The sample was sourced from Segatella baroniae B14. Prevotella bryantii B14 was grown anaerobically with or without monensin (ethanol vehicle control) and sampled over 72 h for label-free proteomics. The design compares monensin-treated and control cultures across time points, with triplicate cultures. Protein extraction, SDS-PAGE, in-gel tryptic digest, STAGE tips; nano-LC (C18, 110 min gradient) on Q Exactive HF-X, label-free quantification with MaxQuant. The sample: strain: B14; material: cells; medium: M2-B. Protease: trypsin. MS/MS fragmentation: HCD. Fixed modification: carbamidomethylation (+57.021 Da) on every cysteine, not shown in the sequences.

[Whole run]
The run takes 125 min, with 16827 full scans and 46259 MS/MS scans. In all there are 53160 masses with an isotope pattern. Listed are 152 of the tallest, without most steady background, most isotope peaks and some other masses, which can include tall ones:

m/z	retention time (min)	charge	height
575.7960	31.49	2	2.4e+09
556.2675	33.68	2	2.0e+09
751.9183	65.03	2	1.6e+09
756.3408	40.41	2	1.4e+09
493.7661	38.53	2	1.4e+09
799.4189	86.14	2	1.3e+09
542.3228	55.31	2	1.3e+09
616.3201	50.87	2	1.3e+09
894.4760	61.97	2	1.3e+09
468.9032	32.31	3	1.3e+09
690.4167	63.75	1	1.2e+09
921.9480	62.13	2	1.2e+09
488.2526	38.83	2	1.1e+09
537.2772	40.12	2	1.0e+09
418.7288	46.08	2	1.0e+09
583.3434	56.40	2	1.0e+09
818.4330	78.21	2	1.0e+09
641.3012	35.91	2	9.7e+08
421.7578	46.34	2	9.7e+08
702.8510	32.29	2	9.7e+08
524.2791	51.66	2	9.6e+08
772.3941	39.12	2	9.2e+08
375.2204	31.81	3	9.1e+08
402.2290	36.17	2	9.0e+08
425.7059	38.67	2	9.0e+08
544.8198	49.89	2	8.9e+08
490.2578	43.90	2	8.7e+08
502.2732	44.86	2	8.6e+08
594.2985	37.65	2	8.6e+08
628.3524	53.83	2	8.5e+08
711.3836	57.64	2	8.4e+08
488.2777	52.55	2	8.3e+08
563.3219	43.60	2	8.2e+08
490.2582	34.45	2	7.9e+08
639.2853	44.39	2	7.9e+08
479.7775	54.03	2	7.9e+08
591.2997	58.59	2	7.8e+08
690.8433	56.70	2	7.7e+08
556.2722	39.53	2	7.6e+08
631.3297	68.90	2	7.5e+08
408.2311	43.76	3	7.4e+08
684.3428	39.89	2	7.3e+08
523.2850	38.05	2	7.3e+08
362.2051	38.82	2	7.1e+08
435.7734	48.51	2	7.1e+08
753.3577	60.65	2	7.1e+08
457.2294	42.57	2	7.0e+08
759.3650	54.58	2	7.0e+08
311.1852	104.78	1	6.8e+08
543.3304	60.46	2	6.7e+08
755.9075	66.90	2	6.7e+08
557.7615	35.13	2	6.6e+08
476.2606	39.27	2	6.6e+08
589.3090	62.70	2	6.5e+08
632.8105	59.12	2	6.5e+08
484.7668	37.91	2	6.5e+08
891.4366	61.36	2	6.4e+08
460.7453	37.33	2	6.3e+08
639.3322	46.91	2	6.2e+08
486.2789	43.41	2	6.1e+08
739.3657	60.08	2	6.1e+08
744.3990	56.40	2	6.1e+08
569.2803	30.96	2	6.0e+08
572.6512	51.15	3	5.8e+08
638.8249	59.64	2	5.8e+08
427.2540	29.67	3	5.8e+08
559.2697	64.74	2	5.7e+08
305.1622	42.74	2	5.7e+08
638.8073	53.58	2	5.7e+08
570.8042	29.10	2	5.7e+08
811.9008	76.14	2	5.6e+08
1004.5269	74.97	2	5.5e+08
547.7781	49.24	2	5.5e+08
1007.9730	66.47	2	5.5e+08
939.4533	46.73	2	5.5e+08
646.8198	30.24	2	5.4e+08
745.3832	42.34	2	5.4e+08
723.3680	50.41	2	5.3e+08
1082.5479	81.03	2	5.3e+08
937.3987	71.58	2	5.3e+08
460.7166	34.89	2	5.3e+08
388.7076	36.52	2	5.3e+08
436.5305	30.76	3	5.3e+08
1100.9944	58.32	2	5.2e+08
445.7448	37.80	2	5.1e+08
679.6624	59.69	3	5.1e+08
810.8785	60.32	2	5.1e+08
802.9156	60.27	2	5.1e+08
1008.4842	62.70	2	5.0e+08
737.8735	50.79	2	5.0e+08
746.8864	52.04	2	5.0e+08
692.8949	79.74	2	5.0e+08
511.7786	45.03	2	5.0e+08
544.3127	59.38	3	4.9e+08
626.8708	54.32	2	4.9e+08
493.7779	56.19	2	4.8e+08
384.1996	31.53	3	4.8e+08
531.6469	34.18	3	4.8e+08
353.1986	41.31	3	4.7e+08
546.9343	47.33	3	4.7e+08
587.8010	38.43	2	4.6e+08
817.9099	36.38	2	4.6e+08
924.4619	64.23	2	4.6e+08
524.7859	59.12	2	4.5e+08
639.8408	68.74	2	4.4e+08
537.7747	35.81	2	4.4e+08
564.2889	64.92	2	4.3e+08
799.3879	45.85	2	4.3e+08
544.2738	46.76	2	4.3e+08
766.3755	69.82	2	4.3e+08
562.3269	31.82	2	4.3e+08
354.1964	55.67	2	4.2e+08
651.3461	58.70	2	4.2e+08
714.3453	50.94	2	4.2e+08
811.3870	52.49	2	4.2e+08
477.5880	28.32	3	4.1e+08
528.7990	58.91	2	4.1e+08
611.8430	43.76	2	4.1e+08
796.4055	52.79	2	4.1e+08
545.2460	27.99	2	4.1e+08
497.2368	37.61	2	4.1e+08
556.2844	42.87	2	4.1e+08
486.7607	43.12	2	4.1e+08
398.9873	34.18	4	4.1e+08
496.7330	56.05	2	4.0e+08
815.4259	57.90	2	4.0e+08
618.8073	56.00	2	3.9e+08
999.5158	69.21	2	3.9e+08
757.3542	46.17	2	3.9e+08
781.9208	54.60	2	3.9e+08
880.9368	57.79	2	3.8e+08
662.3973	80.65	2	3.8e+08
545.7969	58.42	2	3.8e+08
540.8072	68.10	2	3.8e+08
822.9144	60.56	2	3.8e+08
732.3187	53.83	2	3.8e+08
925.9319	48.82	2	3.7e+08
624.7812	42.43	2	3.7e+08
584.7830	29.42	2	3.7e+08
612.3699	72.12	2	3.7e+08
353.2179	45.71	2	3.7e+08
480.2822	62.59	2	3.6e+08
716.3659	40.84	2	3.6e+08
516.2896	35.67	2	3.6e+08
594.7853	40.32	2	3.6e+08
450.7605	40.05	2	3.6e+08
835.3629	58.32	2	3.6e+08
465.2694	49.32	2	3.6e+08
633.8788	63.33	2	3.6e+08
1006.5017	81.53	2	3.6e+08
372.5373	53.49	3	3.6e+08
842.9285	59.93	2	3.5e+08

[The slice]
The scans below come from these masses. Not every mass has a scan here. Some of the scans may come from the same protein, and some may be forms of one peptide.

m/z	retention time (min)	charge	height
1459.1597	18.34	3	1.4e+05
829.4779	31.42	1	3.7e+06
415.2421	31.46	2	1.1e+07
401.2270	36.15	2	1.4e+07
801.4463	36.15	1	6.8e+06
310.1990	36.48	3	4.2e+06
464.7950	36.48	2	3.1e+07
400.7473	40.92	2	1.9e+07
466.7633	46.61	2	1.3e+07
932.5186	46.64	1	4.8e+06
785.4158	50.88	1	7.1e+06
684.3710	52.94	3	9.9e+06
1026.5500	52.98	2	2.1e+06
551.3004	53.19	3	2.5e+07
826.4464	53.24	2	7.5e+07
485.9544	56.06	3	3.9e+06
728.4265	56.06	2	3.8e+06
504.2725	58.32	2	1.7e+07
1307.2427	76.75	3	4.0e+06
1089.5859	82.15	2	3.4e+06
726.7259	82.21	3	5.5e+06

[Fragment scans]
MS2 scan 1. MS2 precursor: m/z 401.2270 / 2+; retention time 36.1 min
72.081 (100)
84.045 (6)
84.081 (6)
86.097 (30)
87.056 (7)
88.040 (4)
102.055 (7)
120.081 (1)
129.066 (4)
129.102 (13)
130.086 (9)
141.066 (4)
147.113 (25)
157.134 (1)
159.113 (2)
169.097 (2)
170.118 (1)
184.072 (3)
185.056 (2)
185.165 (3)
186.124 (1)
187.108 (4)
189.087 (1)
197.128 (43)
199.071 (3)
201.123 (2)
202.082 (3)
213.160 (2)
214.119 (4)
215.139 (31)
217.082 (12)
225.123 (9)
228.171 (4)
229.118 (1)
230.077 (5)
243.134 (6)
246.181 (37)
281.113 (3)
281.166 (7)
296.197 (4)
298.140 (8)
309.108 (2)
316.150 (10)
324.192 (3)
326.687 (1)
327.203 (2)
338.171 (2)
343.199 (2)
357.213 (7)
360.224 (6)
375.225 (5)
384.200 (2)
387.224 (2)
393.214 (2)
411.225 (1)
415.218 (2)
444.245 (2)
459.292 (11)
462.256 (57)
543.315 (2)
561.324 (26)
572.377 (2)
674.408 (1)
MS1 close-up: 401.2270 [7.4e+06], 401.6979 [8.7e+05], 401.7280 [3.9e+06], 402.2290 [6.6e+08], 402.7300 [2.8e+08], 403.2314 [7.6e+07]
First choice: NDIVNVK (confidence 99%)
Ion assignments: y(1) at 147.113, y(2) at 246.181, y(3) at 360.224, y(4) at 459.292, y(5) at 572.377, b(2) at 230.077, y(1)-H2O at 129.102, y(1)-NH3 at 130.086, y(2)-H2O at 228.171, y(3)-NH3 at 343.199, a(1) at 87.056, a(2) at 202.082, internal IV-CO at 185.165, internal VN-CO at 186.124, internal DI-CO at 201.123, internal IV at 213.160, internal VN at 214.119, internal DI at 229.118, internal IVN at 327.203, immonium V at 72.081, immonium K-NH3 at 84.081, immonium L/I at 86.097, immonium D at 88.040

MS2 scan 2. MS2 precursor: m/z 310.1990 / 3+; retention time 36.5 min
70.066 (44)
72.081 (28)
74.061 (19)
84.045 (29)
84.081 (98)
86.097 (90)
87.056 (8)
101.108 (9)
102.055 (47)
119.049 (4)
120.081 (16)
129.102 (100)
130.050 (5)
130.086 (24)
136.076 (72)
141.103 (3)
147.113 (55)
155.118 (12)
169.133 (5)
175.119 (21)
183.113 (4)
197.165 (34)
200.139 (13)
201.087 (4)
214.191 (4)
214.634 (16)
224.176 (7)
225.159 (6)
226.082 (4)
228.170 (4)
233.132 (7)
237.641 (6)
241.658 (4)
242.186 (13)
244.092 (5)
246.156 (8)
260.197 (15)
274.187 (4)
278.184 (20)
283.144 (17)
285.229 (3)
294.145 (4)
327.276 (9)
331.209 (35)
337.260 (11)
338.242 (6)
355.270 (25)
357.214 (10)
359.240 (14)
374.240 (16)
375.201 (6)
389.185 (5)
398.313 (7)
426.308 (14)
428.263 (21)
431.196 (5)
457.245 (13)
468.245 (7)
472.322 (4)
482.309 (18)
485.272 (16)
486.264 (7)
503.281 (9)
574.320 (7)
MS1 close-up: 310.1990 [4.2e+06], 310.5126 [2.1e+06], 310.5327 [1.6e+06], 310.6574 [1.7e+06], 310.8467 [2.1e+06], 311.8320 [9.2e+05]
First choice: KILAENLK (confidence 99%)
Ion assignments: y(1) at 147.113, y(1)²⁺ at 74.061, y(2) at 260.197, y(3) at 374.240, y(4) at 503.281, y(5) at 574.320, b(2) at 242.186, b(3) at 355.270, b(4) at 426.308, y(1)-H2O at 129.102, y(1)-NH3 at 130.086, y(3)-NH3 at 357.214, y(4)-H2O at 485.272, b(2)-H2O at 224.176, b(2)-NH3 at 225.159, b(3)-H2O at 337.260, b(3)-NH3 at 338.242, b(3)-H2O²⁺ at 169.133, a(1) at 101.108, a(2) at 214.191, a(3) at 327.276, a(4) at 398.313, immonium E-H2O at 84.045, immonium K-NH3 at 84.081, immonium L/I at 86.097, immonium N at 87.056, immonium E at 102.055

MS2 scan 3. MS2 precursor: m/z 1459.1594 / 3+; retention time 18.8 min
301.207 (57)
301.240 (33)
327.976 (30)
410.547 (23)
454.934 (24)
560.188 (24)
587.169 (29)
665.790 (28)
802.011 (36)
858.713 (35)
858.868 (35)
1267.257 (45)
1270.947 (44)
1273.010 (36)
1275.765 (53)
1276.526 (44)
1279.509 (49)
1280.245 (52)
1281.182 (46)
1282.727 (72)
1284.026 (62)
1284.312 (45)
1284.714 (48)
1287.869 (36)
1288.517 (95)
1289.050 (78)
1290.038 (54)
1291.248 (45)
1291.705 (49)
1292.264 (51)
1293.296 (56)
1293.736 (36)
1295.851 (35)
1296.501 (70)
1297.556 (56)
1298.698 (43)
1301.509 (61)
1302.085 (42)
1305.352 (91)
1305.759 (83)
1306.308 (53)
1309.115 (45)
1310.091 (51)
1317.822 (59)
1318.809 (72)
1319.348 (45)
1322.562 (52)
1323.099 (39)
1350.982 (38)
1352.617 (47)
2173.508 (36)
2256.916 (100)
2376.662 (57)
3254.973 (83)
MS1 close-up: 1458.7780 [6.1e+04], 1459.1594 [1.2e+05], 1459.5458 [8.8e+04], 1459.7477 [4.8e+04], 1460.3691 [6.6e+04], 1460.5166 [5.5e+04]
First choice: unassigned

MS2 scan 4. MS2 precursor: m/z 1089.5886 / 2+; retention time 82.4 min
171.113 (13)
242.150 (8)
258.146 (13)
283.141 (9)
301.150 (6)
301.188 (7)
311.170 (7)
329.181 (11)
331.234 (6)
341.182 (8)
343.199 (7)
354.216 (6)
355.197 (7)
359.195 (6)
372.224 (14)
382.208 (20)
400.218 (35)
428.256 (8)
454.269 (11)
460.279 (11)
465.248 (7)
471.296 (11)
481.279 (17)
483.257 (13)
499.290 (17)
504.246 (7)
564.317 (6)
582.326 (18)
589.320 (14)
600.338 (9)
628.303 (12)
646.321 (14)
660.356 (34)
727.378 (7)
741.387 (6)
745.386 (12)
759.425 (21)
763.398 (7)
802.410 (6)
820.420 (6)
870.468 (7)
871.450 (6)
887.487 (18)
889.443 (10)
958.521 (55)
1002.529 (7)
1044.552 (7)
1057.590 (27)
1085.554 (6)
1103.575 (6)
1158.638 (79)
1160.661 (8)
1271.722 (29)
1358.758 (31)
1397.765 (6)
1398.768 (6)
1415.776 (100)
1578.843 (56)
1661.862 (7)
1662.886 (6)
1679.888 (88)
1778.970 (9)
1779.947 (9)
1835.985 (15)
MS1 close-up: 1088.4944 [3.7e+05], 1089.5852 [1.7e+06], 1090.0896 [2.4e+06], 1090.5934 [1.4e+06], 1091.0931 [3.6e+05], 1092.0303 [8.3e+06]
First choice: VAATGVTYGSITVAQVAEELAK (confidence 99%)
Ion assignments: y(3) at 331.234, y(4) at 460.279, y(5) at 589.320, y(6) at 660.356, y(7) at 759.425, y(8) at 887.487, y(9) at 958.521, y(10) at 1057.590, y(11) at 1158.638, y(12) at 1271.722, y(13) at 1358.758, y(14) at 1415.776, y(15) at 1578.843, y(16) at 1679.888, y(17) at 1778.970, y(18) at 1835.985, b(2) at 171.113, b(3) at 242.150, b(4) at 343.199, b(5) at 400.218, b(6) at 499.290, b(7) at 600.338, b(8) at 763.398, b(9) at 820.420, y(14)-H2O at 1397.765, y(16)-H2O at 1661.862, b(5)-H2O at 382.208, b(6)-H2O at 481.279, b(7)-H2O at 582.326, b(8)-H2O at 745.386, b(9)-H2O at 802.410, b(10)-H2O at 889.443, b(11)-H2O at 1002.529, b(12)-H2O at 1103.575, a(5) at 372.224, a(6) at 471.296, internal TGV at 258.146, internal AATG at 301.150, internal ATGV at 329.181, internal TGVT at 359.195, y(14)-H2O 13C at 1398.768

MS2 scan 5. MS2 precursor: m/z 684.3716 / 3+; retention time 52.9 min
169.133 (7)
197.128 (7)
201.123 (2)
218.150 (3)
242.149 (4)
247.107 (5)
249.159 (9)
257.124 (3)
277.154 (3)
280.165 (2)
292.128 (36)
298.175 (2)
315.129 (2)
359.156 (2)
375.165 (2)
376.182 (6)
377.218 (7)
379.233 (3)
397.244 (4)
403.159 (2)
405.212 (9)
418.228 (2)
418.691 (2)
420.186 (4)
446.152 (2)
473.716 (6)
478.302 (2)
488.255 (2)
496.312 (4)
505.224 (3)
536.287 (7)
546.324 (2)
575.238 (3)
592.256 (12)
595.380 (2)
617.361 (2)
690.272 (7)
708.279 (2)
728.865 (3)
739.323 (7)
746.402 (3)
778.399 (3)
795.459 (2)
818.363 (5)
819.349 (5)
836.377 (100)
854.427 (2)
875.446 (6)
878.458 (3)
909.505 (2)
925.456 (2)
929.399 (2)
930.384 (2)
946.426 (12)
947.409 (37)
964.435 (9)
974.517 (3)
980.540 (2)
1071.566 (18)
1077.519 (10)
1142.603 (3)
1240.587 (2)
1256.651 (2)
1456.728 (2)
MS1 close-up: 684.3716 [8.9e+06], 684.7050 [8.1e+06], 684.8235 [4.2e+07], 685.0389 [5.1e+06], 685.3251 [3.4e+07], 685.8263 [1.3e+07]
First choice: VPVTVVAENAPVEEAKAEAK (confidence 99%)
Ion assignments: y(2) at 218.150, y(4) at 418.228, y(5) at 546.324, y(6) at 617.361, y(7) at 746.402, y(8) at 875.446, y(9) at 974.517, y(10) at 1071.566, y(10)²⁺ at 536.287, y(11) at 1142.603, y(12) at 1256.651, y(14) at 1456.728, y(14)²⁺ at 728.865, y(15)²⁺ at 778.399, y(17)²⁺ at 878.458, b(2) at 197.128, b(4) at 397.244, b(5) at 496.312, b(6) at 595.380, b(8) at 795.459, b(9) at 909.505, b(10) at 980.540, y(2)-NH3 at 201.123, b(4)-H2O at 379.233, b(5)-H2O at 478.302, a(2) at 169.133, internal PVT-H2O at 280.165, internal PVT at 298.175, internal AEN at 315.129
Probably mixed in: GAYIQPFSENDK, 2+, precursor 684.82. Ions: b(3) at 292.128, y(3) at 376.182, b(4) at 405.212, y(4) at 505.224, y(5) at 592.256, y(6) at 739.323, y(7) at 836.377, y(8) at 964.435, y(9) at 1077.519, y(10) at 1240.587

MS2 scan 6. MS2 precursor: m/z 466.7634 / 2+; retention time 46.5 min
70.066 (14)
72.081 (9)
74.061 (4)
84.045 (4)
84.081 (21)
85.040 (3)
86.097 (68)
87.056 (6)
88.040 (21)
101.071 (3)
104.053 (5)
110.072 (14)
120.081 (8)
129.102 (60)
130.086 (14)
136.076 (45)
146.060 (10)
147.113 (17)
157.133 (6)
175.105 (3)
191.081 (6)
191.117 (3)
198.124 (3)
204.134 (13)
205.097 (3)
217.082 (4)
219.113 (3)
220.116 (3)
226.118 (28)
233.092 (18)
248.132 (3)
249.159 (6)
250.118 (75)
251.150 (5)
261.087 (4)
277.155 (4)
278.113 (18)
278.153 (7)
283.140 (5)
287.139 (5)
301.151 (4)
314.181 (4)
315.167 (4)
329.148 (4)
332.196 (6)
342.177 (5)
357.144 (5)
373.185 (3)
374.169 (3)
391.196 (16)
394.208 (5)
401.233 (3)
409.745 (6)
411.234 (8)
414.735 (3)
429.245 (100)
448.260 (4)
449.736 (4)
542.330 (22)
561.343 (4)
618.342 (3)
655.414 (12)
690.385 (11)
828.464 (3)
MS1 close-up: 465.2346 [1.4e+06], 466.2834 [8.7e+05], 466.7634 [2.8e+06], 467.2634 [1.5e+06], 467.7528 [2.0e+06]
First choice: NYLIPQGK (confidence 99%)
Ion assignments: y(1) at 147.113, y(2) at 204.134, y(3) at 332.196, y(4) at 429.245, y(5) at 542.330, y(6) at 655.414, y(7)²⁺ at 409.745, b(2) at 278.113, b(3) at 391.196, y(1)-H2O at 129.102, y(1)-NH3 at 130.086, y(3)-H2O at 314.181, y(3)-NH3 at 315.167, y(4)-H2O at 411.234, y(7)-NH3²⁺ at 401.233, b(2)-NH3 at 261.087, b(3)-H2O at 373.185, b(3)-NH3 at 374.169, a(1) at 87.056, a(2) at 250.118, internal PQ-CO at 198.124, internal PQ at 226.118, internal YL-CO at 249.159, internal YL at 277.155, internal PQG at 283.140, immonium P at 70.066, immonium Q-NH3 at 84.045, immonium K-NH3 at 84.081, immonium L/I at 86.097, immonium Q at 101.071, immonium Y at 136.076

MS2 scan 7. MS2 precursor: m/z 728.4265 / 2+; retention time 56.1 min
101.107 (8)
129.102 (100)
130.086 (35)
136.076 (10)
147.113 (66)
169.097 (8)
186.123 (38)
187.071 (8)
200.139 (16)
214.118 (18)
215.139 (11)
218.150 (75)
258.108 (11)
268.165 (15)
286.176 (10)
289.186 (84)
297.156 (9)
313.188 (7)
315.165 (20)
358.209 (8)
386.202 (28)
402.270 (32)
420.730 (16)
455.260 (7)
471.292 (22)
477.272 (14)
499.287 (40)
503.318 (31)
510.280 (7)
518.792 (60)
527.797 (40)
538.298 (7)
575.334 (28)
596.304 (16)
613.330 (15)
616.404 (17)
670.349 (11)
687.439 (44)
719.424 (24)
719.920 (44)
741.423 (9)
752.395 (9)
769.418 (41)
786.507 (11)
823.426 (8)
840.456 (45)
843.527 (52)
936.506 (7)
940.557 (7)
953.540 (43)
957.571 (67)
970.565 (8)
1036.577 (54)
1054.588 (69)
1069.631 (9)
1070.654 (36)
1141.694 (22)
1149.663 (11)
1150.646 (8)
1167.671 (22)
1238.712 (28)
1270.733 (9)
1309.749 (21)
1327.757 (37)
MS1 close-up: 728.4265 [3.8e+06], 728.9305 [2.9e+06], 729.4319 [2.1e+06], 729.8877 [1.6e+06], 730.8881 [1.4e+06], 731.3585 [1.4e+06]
First choice: KGEALNGVALTIAAK (confidence 99%)
Ion assignments: y(1) at 147.113, y(2) at 218.150, y(3) at 289.186, y(4) at 402.270, y(5) at 503.318, y(6) at 616.404, y(7) at 687.439, y(8) at 786.507, y(9) at 843.527, y(10) at 957.571, y(11) at 1070.654, y(12) at 1141.694, y(13) at 1270.733, y(14) at 1327.757, b(2) at 186.123, b(3) at 315.165, b(4) at 386.202, b(5) at 499.287, b(6) at 613.330, b(7) at 670.349, b(8) at 769.418, b(9) at 840.456, b(9)²⁺ at 420.730, b(10) at 953.540, b(10)²⁺ at 477.272, b(11) at 1054.588, b(11)²⁺ at 527.797, b(12) at 1167.671, b(13) at 1238.712, b(14) at 1309.749, y(1)-H2O at 129.102, y(1)-NH3 at 130.086, y(2)-H2O at 200.139, b(2)-NH3 at 169.097, b(3)-H2O at 297.156, b(6)-NH3 at 596.304, b(8)-NH3 at 752.395, b(9)-NH3 at 823.426, b(10)-NH3 at 936.506, b(11)-H2O at 1036.577, b(11)-H2O²⁺ at 518.792, b(12)-H2O at 1149.663, b(12)-NH3 at 1150.646, b(12)-H2O²⁺ at 575.334, a(1) at 101.107, a(4) at 358.209, a(5) at 471.292, a(8) at 741.423, precursor-H2O²⁺ at 719.424, precursor-NH3²⁺ at 719.920, internal GE at 187.071, internal LT at 215.139, internal GEA at 258.108, internal ALT-H2O at 268.165, internal ALT at 286.176

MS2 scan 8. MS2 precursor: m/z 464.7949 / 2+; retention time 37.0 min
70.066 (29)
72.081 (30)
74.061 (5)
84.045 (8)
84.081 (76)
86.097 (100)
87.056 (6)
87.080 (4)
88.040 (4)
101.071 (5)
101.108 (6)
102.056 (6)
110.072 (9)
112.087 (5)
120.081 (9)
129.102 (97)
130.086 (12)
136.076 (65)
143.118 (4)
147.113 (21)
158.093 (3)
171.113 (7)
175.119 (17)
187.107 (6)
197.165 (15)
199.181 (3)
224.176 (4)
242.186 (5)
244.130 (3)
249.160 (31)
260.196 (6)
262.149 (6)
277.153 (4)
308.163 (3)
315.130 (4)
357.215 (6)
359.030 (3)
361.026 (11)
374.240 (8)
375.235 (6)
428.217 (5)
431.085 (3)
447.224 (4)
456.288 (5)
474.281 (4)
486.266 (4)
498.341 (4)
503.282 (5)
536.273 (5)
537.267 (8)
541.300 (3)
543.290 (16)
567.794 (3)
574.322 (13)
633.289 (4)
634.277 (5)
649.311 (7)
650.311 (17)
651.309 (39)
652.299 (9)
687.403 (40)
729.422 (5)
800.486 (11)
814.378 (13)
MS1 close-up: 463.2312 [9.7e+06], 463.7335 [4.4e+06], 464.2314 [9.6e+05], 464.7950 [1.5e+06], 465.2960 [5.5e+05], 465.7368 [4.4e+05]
Same neutral mass as scan 2, in a different charge state. The peaks in common include that scan's b(2), y(1), y(2), y(3), y(4) and y(5).
First choice: KILAENLK (confidence 99%)
Ion assignments: y(1) at 147.113, y(2) at 260.196, y(3) at 374.240, y(4) at 503.282, y(5) at 574.322, y(6) at 687.403, y(7) at 800.486, b(2) at 242.186, y(1)-H2O at 129.102, y(1)-NH3 at 130.086, y(3)-NH3 at 357.215, b(2)-H2O at 224.176, a(1) at 101.108, internal AEN at 315.130, internal LAEN at 428.217, immonium E-H2O at 84.045, immonium K-NH3 at 84.081, immonium L/I at 86.097, immonium N at 87.056, immonium E at 102.056

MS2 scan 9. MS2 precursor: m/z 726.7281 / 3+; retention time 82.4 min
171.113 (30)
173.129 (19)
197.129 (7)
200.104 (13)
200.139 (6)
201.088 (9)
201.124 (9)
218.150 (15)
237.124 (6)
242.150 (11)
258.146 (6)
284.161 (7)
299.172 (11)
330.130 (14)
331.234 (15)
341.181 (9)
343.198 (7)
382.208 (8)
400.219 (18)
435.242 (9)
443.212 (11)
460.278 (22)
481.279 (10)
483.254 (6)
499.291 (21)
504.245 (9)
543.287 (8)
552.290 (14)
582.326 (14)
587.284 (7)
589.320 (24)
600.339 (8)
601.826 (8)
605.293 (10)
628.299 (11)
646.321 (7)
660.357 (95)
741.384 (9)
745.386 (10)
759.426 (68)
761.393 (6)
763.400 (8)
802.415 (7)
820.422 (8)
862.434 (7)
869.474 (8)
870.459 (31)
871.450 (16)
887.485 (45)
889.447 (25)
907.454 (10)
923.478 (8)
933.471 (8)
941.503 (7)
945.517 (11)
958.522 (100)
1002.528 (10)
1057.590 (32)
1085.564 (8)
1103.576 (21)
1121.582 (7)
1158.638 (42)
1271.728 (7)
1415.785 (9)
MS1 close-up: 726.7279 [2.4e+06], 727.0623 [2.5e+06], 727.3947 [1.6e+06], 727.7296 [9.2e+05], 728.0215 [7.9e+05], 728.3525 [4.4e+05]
Same neutral mass as scan 4, at another charge and at about the same time. Recurring here: scan 4's y(6), y(7), y(8), y(9), y(10), y(11), y(12) and y(14).
First choice: VAATGVTYGSITVAQVAEELAK (confidence 99%)
Ion assignments: y(2) at 218.150, y(3) at 331.234, y(4) at 460.278, y(5) at 589.320, y(6) at 660.357, y(7) at 759.426, y(8) at 887.485, y(9) at 958.522, y(10) at 1057.590, y(11) at 1158.638, y(12) at 1271.728, y(14) at 1415.785, b(2) at 171.113, b(3) at 242.150, b(4) at 343.198, b(5) at 400.219, b(6) at 499.291, b(7) at 600.339, b(8) at 763.400, b(9) at 820.422, b(10) at 907.454, b(12) at 1121.582, y(2)-H2O at 200.139, y(2)-NH3 at 201.124, y(8)-H2O at 869.474, y(8)-NH3 at 870.459, y(8)-H2O²⁺ at 435.242, y(9)-NH3 at 941.503, b(5)-H2O at 382.208, b(6)-H2O at 481.279, b(7)-H2O at 582.326, b(8)-H2O at 745.386, b(9)-H2O at 802.415, b(10)-H2O at 889.447, b(11)-H2O at 1002.528, b(12)-H2O at 1103.576, internal AQ at 200.104, internal AE at 201.088, internal TGV at 258.146, internal VAQ at 299.172, internal AEE at 330.130, internal AEEL at 443.212

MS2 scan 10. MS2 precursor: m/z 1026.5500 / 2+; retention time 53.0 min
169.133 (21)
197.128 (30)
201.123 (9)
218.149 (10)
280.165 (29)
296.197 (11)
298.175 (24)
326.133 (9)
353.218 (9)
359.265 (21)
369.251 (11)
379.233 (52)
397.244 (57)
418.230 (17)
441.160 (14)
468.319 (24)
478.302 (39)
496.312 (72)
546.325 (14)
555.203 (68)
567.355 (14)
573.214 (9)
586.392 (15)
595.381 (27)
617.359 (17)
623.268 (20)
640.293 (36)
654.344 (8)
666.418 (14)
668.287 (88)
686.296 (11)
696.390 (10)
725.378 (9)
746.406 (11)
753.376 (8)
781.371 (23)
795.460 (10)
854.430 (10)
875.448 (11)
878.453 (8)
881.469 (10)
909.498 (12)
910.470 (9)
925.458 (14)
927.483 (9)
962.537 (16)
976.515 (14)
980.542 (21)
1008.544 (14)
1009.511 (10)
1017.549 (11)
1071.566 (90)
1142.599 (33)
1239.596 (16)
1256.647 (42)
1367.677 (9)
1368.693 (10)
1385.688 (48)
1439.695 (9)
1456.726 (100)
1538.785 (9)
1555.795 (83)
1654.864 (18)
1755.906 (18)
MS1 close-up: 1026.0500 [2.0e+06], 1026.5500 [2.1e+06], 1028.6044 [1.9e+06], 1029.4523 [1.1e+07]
First choice: VPVTVVAENAPVEEAKAEAK picked at isotope +1 (confidence 99%)
Ion assignments: y(2) at 218.149, y(4) at 418.230, y(5) at 546.325, y(6) at 617.359, y(7) at 746.406, y(8) at 875.448, y(10) at 1071.566, y(11) at 1142.599, y(12) at 1256.647, y(13) at 1385.688, y(14) at 1456.726, y(15) at 1555.795, y(16) at 1654.864, y(17) at 1755.906, y(17)²⁺ at 878.453, y(19)²⁺ at 976.515, b(2) at 197.128, b(3) at 296.197, b(4) at 397.244, b(5) at 496.312, b(6) at 595.381, b(7) at 666.418, b(8) at 795.460, b(9) at 909.498, b(10) at 980.542, y(2)-NH3 at 201.123, y(13)-H2O at 1367.677, y(14)-NH3 at 1439.695, b(4)-H2O at 379.233, b(5)-H2O at 478.302, b(10)-H2O at 962.537, a(2) at 169.133, a(4) at 369.251, a(5) at 468.319, precursor-NH3²⁺ at 1017.549, internal PVT-H2O at 280.165, internal PVT at 298.175, internal PVEEAK at 654.344

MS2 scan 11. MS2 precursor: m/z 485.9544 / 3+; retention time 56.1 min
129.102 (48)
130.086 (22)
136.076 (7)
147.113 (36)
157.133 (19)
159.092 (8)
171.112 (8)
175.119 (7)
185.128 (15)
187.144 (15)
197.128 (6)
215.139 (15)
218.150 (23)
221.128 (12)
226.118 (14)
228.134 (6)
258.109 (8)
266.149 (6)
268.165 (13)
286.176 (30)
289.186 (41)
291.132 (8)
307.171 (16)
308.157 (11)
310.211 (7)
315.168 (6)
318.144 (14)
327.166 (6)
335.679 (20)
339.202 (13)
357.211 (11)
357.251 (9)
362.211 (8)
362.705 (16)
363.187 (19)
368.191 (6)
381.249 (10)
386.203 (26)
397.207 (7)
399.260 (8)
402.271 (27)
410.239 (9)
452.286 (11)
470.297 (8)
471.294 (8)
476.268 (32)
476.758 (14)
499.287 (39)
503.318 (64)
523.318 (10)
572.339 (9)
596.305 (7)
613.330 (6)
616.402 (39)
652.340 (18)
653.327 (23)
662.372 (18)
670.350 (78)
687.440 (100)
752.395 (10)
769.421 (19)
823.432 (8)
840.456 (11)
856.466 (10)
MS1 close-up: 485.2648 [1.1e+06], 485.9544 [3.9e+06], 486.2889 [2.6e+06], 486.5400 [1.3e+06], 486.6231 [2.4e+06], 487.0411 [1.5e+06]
Same neutral mass as scan 7, in a different charge state and at about the same time. Shared peaks include scan 7's b(9), y(1), y(2), y(3), y(4), y(5), y(6) and y(7).
First choice: KGEALNGVALTIAAK (confidence 99%)
Ion assignments: y(1) at 147.113, y(2) at 218.150, y(3) at 289.186, y(4) at 402.271, y(5) at 503.318, y(6) at 616.402, y(7) at 687.440, b(3) at 315.168, b(4) at 386.203, b(5) at 499.287, b(6) at 613.330, b(6)²⁺ at 307.171, b(7) at 670.350, b(7)²⁺ at 335.679, b(8) at 769.421, b(9) at 840.456, y(1)-H2O at 129.102, y(1)-NH3 at 130.086, b(4)-H2O at 368.191, b(6)-NH3 at 596.305, b(7)-H2O at 652.340, b(7)-NH3 at 653.327, b(7)-NH3²⁺ at 327.166, b(8)-NH3 at 752.395, b(9)-NH3 at 823.432, a(5) at 471.294, internal AL-CO at 157.133, internal VA at 171.112, internal AL at 185.128, internal LT-CO at 187.144, internal LT-H2O at 197.128, internal LT at 215.139, internal LN at 228.134, internal GEA at 258.109, internal ALT-H2O at 268.165, internal ALT at 286.176, internal TIAA at 357.211, internal ALTI at 399.260

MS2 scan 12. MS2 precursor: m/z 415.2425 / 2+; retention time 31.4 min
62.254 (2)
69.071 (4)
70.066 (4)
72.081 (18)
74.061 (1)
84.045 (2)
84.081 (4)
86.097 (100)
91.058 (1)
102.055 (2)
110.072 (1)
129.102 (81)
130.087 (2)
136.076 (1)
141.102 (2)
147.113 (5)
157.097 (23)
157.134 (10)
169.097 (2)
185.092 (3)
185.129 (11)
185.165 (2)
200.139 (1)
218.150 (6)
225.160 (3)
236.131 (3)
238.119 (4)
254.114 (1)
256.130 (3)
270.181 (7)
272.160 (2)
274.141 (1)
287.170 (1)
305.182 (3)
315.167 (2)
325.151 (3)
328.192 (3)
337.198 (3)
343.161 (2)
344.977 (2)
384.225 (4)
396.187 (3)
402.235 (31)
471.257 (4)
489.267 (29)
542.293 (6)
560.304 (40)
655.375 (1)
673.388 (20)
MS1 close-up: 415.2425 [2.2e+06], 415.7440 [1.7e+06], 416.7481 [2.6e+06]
First choice: GVIASPSAK (confidence 99%)
Ion assignments: y(1) at 147.113, y(2) at 218.150, y(3) at 305.182, y(4) at 402.235, y(5) at 489.267, y(6) at 560.304, y(7) at 673.388, y(7)²⁺ at 337.198, b(2) at 157.097, b(3) at 270.181, y(1)-NH3 at 130.087, y(2)-H2O at 200.139, y(3)-H2O at 287.170, y(4)-H2O at 384.225, y(5)-H2O at 471.257, y(5)-H2O²⁺ at 236.131, y(6)-H2O at 542.293, y(7)-H2O at 655.375, y(7)-H2O²⁺ at 328.192, a(2) at 129.102, internal IA-CO at 157.134, internal SP at 185.092, internal IA at 185.129, internal ASP-H2O at 238.119, internal ASP at 256.130, internal IAS at 272.160, internal ASPS at 343.161, immonium P at 70.066, immonium V at 72.081, immonium K-NH3 at 84.081, immonium L/I at 86.097

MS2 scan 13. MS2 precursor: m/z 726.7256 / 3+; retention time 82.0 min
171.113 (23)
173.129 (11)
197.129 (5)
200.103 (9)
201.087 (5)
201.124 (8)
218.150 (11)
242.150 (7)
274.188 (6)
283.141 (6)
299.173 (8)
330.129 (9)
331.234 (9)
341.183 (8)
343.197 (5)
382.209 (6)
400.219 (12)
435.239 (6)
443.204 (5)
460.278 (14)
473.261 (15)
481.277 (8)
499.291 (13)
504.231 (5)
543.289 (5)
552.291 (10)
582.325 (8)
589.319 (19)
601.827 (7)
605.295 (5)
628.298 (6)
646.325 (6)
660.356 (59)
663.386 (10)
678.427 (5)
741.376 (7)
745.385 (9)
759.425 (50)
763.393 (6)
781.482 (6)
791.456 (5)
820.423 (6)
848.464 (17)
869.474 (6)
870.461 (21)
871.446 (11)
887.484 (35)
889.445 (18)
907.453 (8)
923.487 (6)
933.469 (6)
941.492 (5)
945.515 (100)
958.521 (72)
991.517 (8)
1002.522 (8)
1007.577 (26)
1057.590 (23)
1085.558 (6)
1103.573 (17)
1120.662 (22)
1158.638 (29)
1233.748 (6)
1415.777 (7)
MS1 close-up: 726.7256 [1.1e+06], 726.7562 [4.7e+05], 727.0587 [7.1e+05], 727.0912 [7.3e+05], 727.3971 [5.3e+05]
The same precursor as scan 9 and at about the same time. Shared peaks include that scan's y(5), y(6), y(7), y(8), y(9), y(10), y(11) and y(14).
First choice: VAATGVTYGSITVAQVAEELAK (confidence 99%)
Ion assignments: y(2) at 218.150, y(3) at 331.234, y(4) at 460.278, y(5) at 589.319, y(6) at 660.356, y(7) at 759.425, y(8) at 887.484, y(9) at 958.521, y(10) at 1057.590, y(11) at 1158.638, y(14) at 1415.777, b(2) at 171.113, b(3) at 242.150, b(4) at 343.197, b(5) at 400.219, b(6) at 499.291, b(8) at 763.393, b(9) at 820.423, b(10) at 907.453, y(2)-NH3 at 201.124, y(8)-H2O at 869.474, y(8)-NH3 at 870.461, y(8)-H2O²⁺ at 435.239, y(9)-NH3 at 941.492, b(5)-H2O at 382.209, b(6)-H2O at 481.277, b(7)-H2O at 582.325, b(8)-H2O at 745.385, b(10)-H2O at 889.445, b(11)-H2O at 1002.522, b(12)-H2O at 1103.573, internal AQ at 200.103, internal AE at 201.087, internal VAQ at 299.173, internal AEE at 330.129
Probably mixed in: LTDLKPLPEIIPGQFLEVR, 3+, precursor 726.76. Ions: y(2) at 274.188, y(5) at 663.386, b(7) at 781.482, y(7) at 848.464, y(8) at 945.515, b(9) at 1007.577, b(10) at 1120.662, b(11) at 1233.748

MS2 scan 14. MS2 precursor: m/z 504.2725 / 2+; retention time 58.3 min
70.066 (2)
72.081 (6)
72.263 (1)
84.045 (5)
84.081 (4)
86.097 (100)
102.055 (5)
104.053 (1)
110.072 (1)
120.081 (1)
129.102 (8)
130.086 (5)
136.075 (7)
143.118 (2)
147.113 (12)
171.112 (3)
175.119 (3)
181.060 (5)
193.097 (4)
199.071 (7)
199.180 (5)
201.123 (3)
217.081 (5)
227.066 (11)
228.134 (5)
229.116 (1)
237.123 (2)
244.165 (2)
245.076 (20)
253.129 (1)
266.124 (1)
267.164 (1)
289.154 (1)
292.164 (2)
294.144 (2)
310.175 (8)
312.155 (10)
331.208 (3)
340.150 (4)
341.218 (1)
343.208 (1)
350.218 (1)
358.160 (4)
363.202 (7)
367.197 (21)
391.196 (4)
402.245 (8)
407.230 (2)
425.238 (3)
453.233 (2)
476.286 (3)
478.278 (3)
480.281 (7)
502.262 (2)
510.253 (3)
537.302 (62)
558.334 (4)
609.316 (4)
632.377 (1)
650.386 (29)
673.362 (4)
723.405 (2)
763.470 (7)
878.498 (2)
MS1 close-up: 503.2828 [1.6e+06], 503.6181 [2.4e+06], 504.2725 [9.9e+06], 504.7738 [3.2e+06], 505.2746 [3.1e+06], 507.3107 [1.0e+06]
First choice: EDIIGLGYK (confidence 99%)
Ion assignments: y(1) at 147.113, y(2) at 310.175, y(3) at 367.197, y(4) at 480.281, y(5) at 537.302, y(6) at 650.386, y(7) at 763.470, y(8) at 878.498, b(2) at 245.076, b(3) at 358.160, y(1)-H2O at 129.102, y(1)-NH3 at 130.086, y(2)-H2O at 292.164, b(2)-H2O at 227.066, b(3)-H2O at 340.150, b(4)-H2O at 453.233, b(5)-H2O at 510.253, a(1) at 102.055, a(2) at 217.081, internal IG-CO at 143.118, internal IG at 171.112, internal DI-CO at 201.123, internal GLG at 228.134, internal DI at 229.116, internal IGLG at 341.218, internal GLGY at 391.196, immonium E-H2O at 84.045, immonium K-NH3 at 84.081, immonium L/I at 86.097, immonium Y at 136.075
Probably mixed in: VIHQMIIDGVAGVR, 3+, precursor 503.28. Ions: y(1) at 175.119, y(3) at 331.208, b(3) at 350.218, y(4) at 402.245, b(4) at 478.278, y(6) at 558.334, b(5) at 609.316, y(7) at 673.362

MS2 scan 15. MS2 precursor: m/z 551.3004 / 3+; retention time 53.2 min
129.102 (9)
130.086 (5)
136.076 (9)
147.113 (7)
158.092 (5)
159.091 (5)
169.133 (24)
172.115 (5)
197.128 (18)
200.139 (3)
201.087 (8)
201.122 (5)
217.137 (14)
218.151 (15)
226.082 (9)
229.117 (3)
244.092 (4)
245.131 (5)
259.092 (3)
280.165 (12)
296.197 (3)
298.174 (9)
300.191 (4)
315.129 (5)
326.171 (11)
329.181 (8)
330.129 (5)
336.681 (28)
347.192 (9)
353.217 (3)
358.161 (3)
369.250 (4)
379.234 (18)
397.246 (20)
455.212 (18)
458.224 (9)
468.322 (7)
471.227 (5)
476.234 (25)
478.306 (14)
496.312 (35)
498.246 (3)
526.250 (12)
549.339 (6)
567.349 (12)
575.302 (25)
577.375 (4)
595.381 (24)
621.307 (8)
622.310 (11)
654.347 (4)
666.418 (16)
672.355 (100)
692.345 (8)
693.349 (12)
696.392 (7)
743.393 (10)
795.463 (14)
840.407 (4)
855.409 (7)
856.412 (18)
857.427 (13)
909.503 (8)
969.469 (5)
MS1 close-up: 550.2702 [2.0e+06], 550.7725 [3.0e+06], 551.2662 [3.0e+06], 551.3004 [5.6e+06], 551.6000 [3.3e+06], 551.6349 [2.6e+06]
Relative to scan 5, this peptide measures about 399.21 Da lighter. Shared peaks include that scan's b(2), b(4), b(5), b(6), b(8), b(9) and y(2). Shifted by that mass: scan 5's y(5) to 147.113 (y(1) here), y(7) to 347.192 (y(3) here), y(8) to 476.234 (y(4) here), y(9) to 575.302 (y(5) here), y(10) to 672.355 (y(6) here).
First choice: VPVTVVAENAPVEEAK (confidence 98%)
Ion assignments: y(1) at 147.113, y(2) at 218.151, y(3) at 347.192, y(4) at 476.234, y(5) at 575.302, y(6) at 672.355, y(6)²⁺ at 336.681, y(7) at 743.393, y(8) at 857.427, b(2) at 197.128, b(3) at 296.197, b(4) at 397.246, b(5) at 496.312, b(6) at 595.381, b(7) at 666.418, b(8) at 795.463, b(9) at 909.503, y(1)-H2O at 129.102, y(1)-NH3 at 130.086, y(2)-H2O at 200.139, y(2)-NH3 at 201.122, y(3)-H2O at 329.181, y(4)-H2O at 458.224, y(6)-H2O at 654.347, y(8)-NH3 at 840.407, b(4)-H2O at 379.234, b(5)-H2O at 478.306, b(6)-H2O at 577.375, a(2) at 169.133, a(4) at 369.250, internal AE at 201.087, internal EN-H2O at 226.082, internal VE at 229.117, internal EN at 244.092, internal EE at 259.092, internal PVT-H2O at 280.165, internal PVT at 298.174, internal VTV at 300.191, internal AEN at 315.129, internal PVE at 326.171, internal EEA at 330.129, internal VEE at 358.161, internal PVEE at 455.212, internal PVEEA at 526.250, internal PVTVVA at 567.349

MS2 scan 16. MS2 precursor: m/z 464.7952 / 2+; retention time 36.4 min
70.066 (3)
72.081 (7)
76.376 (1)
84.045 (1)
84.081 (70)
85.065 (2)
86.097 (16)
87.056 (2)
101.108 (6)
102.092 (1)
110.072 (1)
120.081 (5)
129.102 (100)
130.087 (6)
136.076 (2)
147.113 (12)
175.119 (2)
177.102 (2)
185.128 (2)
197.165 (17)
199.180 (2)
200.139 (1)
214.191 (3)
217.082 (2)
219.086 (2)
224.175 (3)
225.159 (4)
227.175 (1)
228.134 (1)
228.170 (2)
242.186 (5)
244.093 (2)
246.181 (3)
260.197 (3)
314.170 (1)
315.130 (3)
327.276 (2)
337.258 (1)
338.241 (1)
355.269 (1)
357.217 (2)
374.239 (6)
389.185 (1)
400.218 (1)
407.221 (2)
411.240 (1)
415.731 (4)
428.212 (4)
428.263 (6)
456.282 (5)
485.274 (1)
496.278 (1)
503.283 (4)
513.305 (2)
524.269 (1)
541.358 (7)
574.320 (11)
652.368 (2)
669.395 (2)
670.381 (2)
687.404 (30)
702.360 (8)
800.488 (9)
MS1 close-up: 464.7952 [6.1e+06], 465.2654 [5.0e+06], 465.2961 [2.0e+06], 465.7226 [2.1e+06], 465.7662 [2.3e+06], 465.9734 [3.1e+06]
The same precursor as scan 8. Recurring here: that scan's b(2), y(1), y(2), y(3), y(4), y(5), y(6) and y(7).
First choice: KILAENLK (confidence 99%)
Ion assignments: y(1) at 147.113, y(2) at 260.197, y(3) at 374.239, y(4) at 503.283, y(5) at 574.320, y(6) at 687.404, y(7) at 800.488, b(2) at 242.186, b(3) at 355.269, b(6) at 669.395, y(1)-H2O at 129.102, y(1)-NH3 at 130.087, y(3)-NH3 at 357.217, y(4)-H2O at 485.274, y(6)-NH3 at 670.381, b(2)-H2O at 224.175, b(2)-NH3 at 225.159, b(3)-H2O at 337.258, b(3)-NH3 at 338.241, b(6)-NH3 at 652.368, a(1) at 101.108, a(2) at 214.191, a(3) at 327.276, precursor-NH3²⁺ at 456.282, internal LAE at 314.170, internal AEN at 315.130, internal LAEN at 428.212, immonium E-H2O at 84.045, immonium K-NH3 at 84.081, immonium L/I at 86.097, immonium N at 87.056

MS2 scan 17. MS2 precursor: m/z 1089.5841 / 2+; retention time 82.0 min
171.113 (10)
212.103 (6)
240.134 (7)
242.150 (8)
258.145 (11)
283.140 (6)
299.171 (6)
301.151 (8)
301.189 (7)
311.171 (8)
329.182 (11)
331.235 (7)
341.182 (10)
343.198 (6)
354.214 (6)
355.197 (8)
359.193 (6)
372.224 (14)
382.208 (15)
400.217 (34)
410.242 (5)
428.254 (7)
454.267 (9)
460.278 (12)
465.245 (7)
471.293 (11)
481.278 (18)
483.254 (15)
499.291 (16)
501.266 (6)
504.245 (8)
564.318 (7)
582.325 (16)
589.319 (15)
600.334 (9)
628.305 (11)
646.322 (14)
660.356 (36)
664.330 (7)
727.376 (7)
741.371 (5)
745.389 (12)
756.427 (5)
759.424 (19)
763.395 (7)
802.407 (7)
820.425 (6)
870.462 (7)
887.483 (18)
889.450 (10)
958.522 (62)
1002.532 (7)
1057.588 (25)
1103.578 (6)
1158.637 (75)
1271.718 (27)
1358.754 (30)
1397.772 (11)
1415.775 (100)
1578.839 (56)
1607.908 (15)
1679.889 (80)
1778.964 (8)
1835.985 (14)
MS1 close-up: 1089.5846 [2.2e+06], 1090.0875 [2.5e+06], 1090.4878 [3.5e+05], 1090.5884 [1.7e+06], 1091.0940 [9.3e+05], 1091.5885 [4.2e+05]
Same neutral mass as scan 13, in a different charge state and at about the same time. The peaks in common include that scan's y(5), y(6), y(7), y(8), y(9), y(10), y(11) and y(14).
First choice: VAATGVTYGSITVAQVAEELAK (confidence 99%)
Ion assignments: y(3) at 331.235, y(4) at 460.278, y(5) at 589.319, y(6) at 660.356, y(7) at 759.424, y(8) at 887.483, y(9) at 958.522, y(10) at 1057.588, y(11) at 1158.637, y(12) at 1271.718, y(13) at 1358.754, y(14) at 1415.775, y(15) at 1578.839, y(16) at 1679.889, y(17) at 1778.964, y(18) at 1835.985, b(2) at 171.113, b(3) at 242.150, b(4) at 343.198, b(5) at 400.217, b(6) at 499.291, b(7) at 600.334, b(8) at 763.395, b(9) at 820.425, y(8)-NH3 at 870.462, y(14)-H2O at 1397.772, b(5)-H2O at 382.208, b(6)-H2O at 481.278, b(7)-H2O at 582.325, b(8)-H2O at 745.389, b(9)-H2O at 802.407, b(10)-H2O at 889.450, b(11)-H2O at 1002.532, b(12)-H2O at 1103.578, a(5) at 372.224, a(6) at 471.293, internal TGV-H2O at 240.134, internal TGV at 258.145, internal VAQ at 299.171, internal AATG at 301.151, internal ATGV at 329.182, internal TGVT at 359.193

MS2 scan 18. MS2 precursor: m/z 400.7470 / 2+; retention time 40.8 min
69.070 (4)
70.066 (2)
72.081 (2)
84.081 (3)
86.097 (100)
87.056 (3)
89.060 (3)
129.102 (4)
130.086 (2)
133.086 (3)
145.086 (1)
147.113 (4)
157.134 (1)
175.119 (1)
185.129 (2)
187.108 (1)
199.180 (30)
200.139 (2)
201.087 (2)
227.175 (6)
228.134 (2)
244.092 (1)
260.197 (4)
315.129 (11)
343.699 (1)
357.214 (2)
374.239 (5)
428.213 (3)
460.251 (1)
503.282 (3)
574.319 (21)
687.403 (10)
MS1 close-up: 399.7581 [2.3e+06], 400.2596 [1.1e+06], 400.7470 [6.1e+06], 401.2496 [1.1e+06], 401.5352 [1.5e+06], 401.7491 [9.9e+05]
Against scan 2, the neutral mass is about 128.10 Da lighter. Shared peaks include that scan's y(1), y(2), y(3), y(4) and y(5). Shifted by that mass: that scan's b(3) to 227.175 (b(2) here).
First choice: ILAENLK (confidence 99%)
Ion assignments: y(1) at 147.113, y(2) at 260.197, y(3) at 374.239, y(4) at 503.282, y(5) at 574.319, y(6) at 687.403, b(2) at 227.175, y(1)-H2O at 129.102, y(1)-NH3 at 130.086, y(3)-NH3 at 357.214, a(2) at 199.180, internal LA-CO at 157.134, internal LA at 185.129, internal NL-CO at 200.139, internal AE at 201.087, internal NL at 228.134, internal EN at 244.092, internal AEN at 315.129, internal LAEN at 428.213, immonium K-NH3 at 84.081, immonium L/I at 86.097, immonium N at 87.056

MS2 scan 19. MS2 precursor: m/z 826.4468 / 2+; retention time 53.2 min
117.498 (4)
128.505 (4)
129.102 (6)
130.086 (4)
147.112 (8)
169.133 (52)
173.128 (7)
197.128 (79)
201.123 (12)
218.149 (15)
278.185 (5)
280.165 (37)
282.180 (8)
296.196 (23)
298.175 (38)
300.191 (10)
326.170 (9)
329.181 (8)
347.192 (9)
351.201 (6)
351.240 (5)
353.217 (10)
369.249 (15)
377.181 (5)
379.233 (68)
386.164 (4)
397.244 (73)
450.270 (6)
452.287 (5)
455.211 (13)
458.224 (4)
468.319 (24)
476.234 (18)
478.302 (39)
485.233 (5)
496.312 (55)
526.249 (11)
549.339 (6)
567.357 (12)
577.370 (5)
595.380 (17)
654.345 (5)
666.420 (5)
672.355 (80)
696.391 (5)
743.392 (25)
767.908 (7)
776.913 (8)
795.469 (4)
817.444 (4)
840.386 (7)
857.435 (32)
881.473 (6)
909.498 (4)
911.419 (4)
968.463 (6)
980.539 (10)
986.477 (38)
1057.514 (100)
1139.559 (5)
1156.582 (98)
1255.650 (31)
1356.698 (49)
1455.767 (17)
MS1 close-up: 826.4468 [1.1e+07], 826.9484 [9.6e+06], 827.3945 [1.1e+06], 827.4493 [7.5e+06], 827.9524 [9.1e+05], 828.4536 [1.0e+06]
The same neutral mass as scan 15, in a different charge state and at about the same time. Recurring here: scan 15's b(9), y(1), y(2), y(3), y(4), y(6), y(7) and y(8).
First choice: VPVTVVAENAPVEEAK (confidence 99%)
Ion assignments: y(1) at 147.112, y(2) at 218.149, y(3) at 347.192, y(4) at 476.234, y(6) at 672.355, y(7) at 743.392, y(8) at 857.435, y(9) at 986.477, y(10) at 1057.514, y(11) at 1156.582, y(12) at 1255.650, y(13) at 1356.698, y(14) at 1455.767, y(15)²⁺ at 776.913, b(2) at 197.128, b(3) at 296.196, b(4) at 397.244, b(5) at 496.312, b(6) at 595.380, b(7) at 666.420, b(9) at 909.498, b(10) at 980.539, y(1)-H2O at 129.102, y(1)-NH3 at 130.086, y(2)-NH3 at 201.123, y(3)-H2O at 329.181, y(4)-H2O at 458.224, y(6)-H2O at 654.345, y(9)-H2O at 968.463, y(9)-NH3²⁺ at 485.233, y(11)-NH3 at 1139.559, y(15)-H2O²⁺ at 767.908, b(3)-H2O at 278.185, b(4)-H2O at 379.233, b(5)-H2O at 478.302, b(6)-H2O at 577.370, a(2) at 169.133, a(4) at 369.249, a(5) at 468.319, precursor-H2O²⁺ at 817.444, internal PVT-H2O at 280.165, internal VTV-H2O at 282.180, internal PVT at 298.175, internal VTV at 300.191, internal PVE at 326.170, internal AENA at 386.164, internal PVEE at 455.211, internal PVEEA at 526.249

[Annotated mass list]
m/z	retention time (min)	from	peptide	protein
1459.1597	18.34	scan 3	unknown	-
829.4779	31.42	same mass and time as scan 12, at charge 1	GVIASPSAK	rplI
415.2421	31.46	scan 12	GVIASPSAK	rplI
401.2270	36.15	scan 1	NDIVNVK	rplI
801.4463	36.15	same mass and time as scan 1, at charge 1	NDIVNVK	rplI
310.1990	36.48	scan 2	KILAENLK	rplI
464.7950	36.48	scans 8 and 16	KILAENLK	rplI
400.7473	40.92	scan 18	ILAENLK	rplI
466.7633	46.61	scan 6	NYLIPQGK	rplI
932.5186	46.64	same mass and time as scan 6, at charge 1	NYLIPQGK	rplI
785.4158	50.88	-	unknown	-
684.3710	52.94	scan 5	VPVTVVAENAPVEEAKAEAK	rplI
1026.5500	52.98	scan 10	VPVTVVAENAPVEEAKAEAK picked at isotope +1	rplI
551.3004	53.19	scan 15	VPVTVVAENAPVEEAK	rplI
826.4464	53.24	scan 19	VPVTVVAENAPVEEAK	rplI
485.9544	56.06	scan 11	KGEALNGVALTIAAK	rplI
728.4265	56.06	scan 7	KGEALNGVALTIAAK	rplI
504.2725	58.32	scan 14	EDIIGLGYK	rplI
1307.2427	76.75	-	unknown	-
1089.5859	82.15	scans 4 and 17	VAATGVTYGSITVAQVAEELAK	rplI
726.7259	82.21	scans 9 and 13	VAATGVTYGSITVAQVAEELAK	rplI

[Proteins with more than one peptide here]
- Scans 1, 2, 4, 5, 6, 7, 8, 9, 10, 11, 12, 13, 14, 15, 16, 17, 18 and 19: 10 peptides of Large ribosomal subunit protein bL9 (rplI, D8DYP3, Segatella baroniae). These scans cover residues 7-22, 28-52, 68-104 and 139-158 of its 163 residues.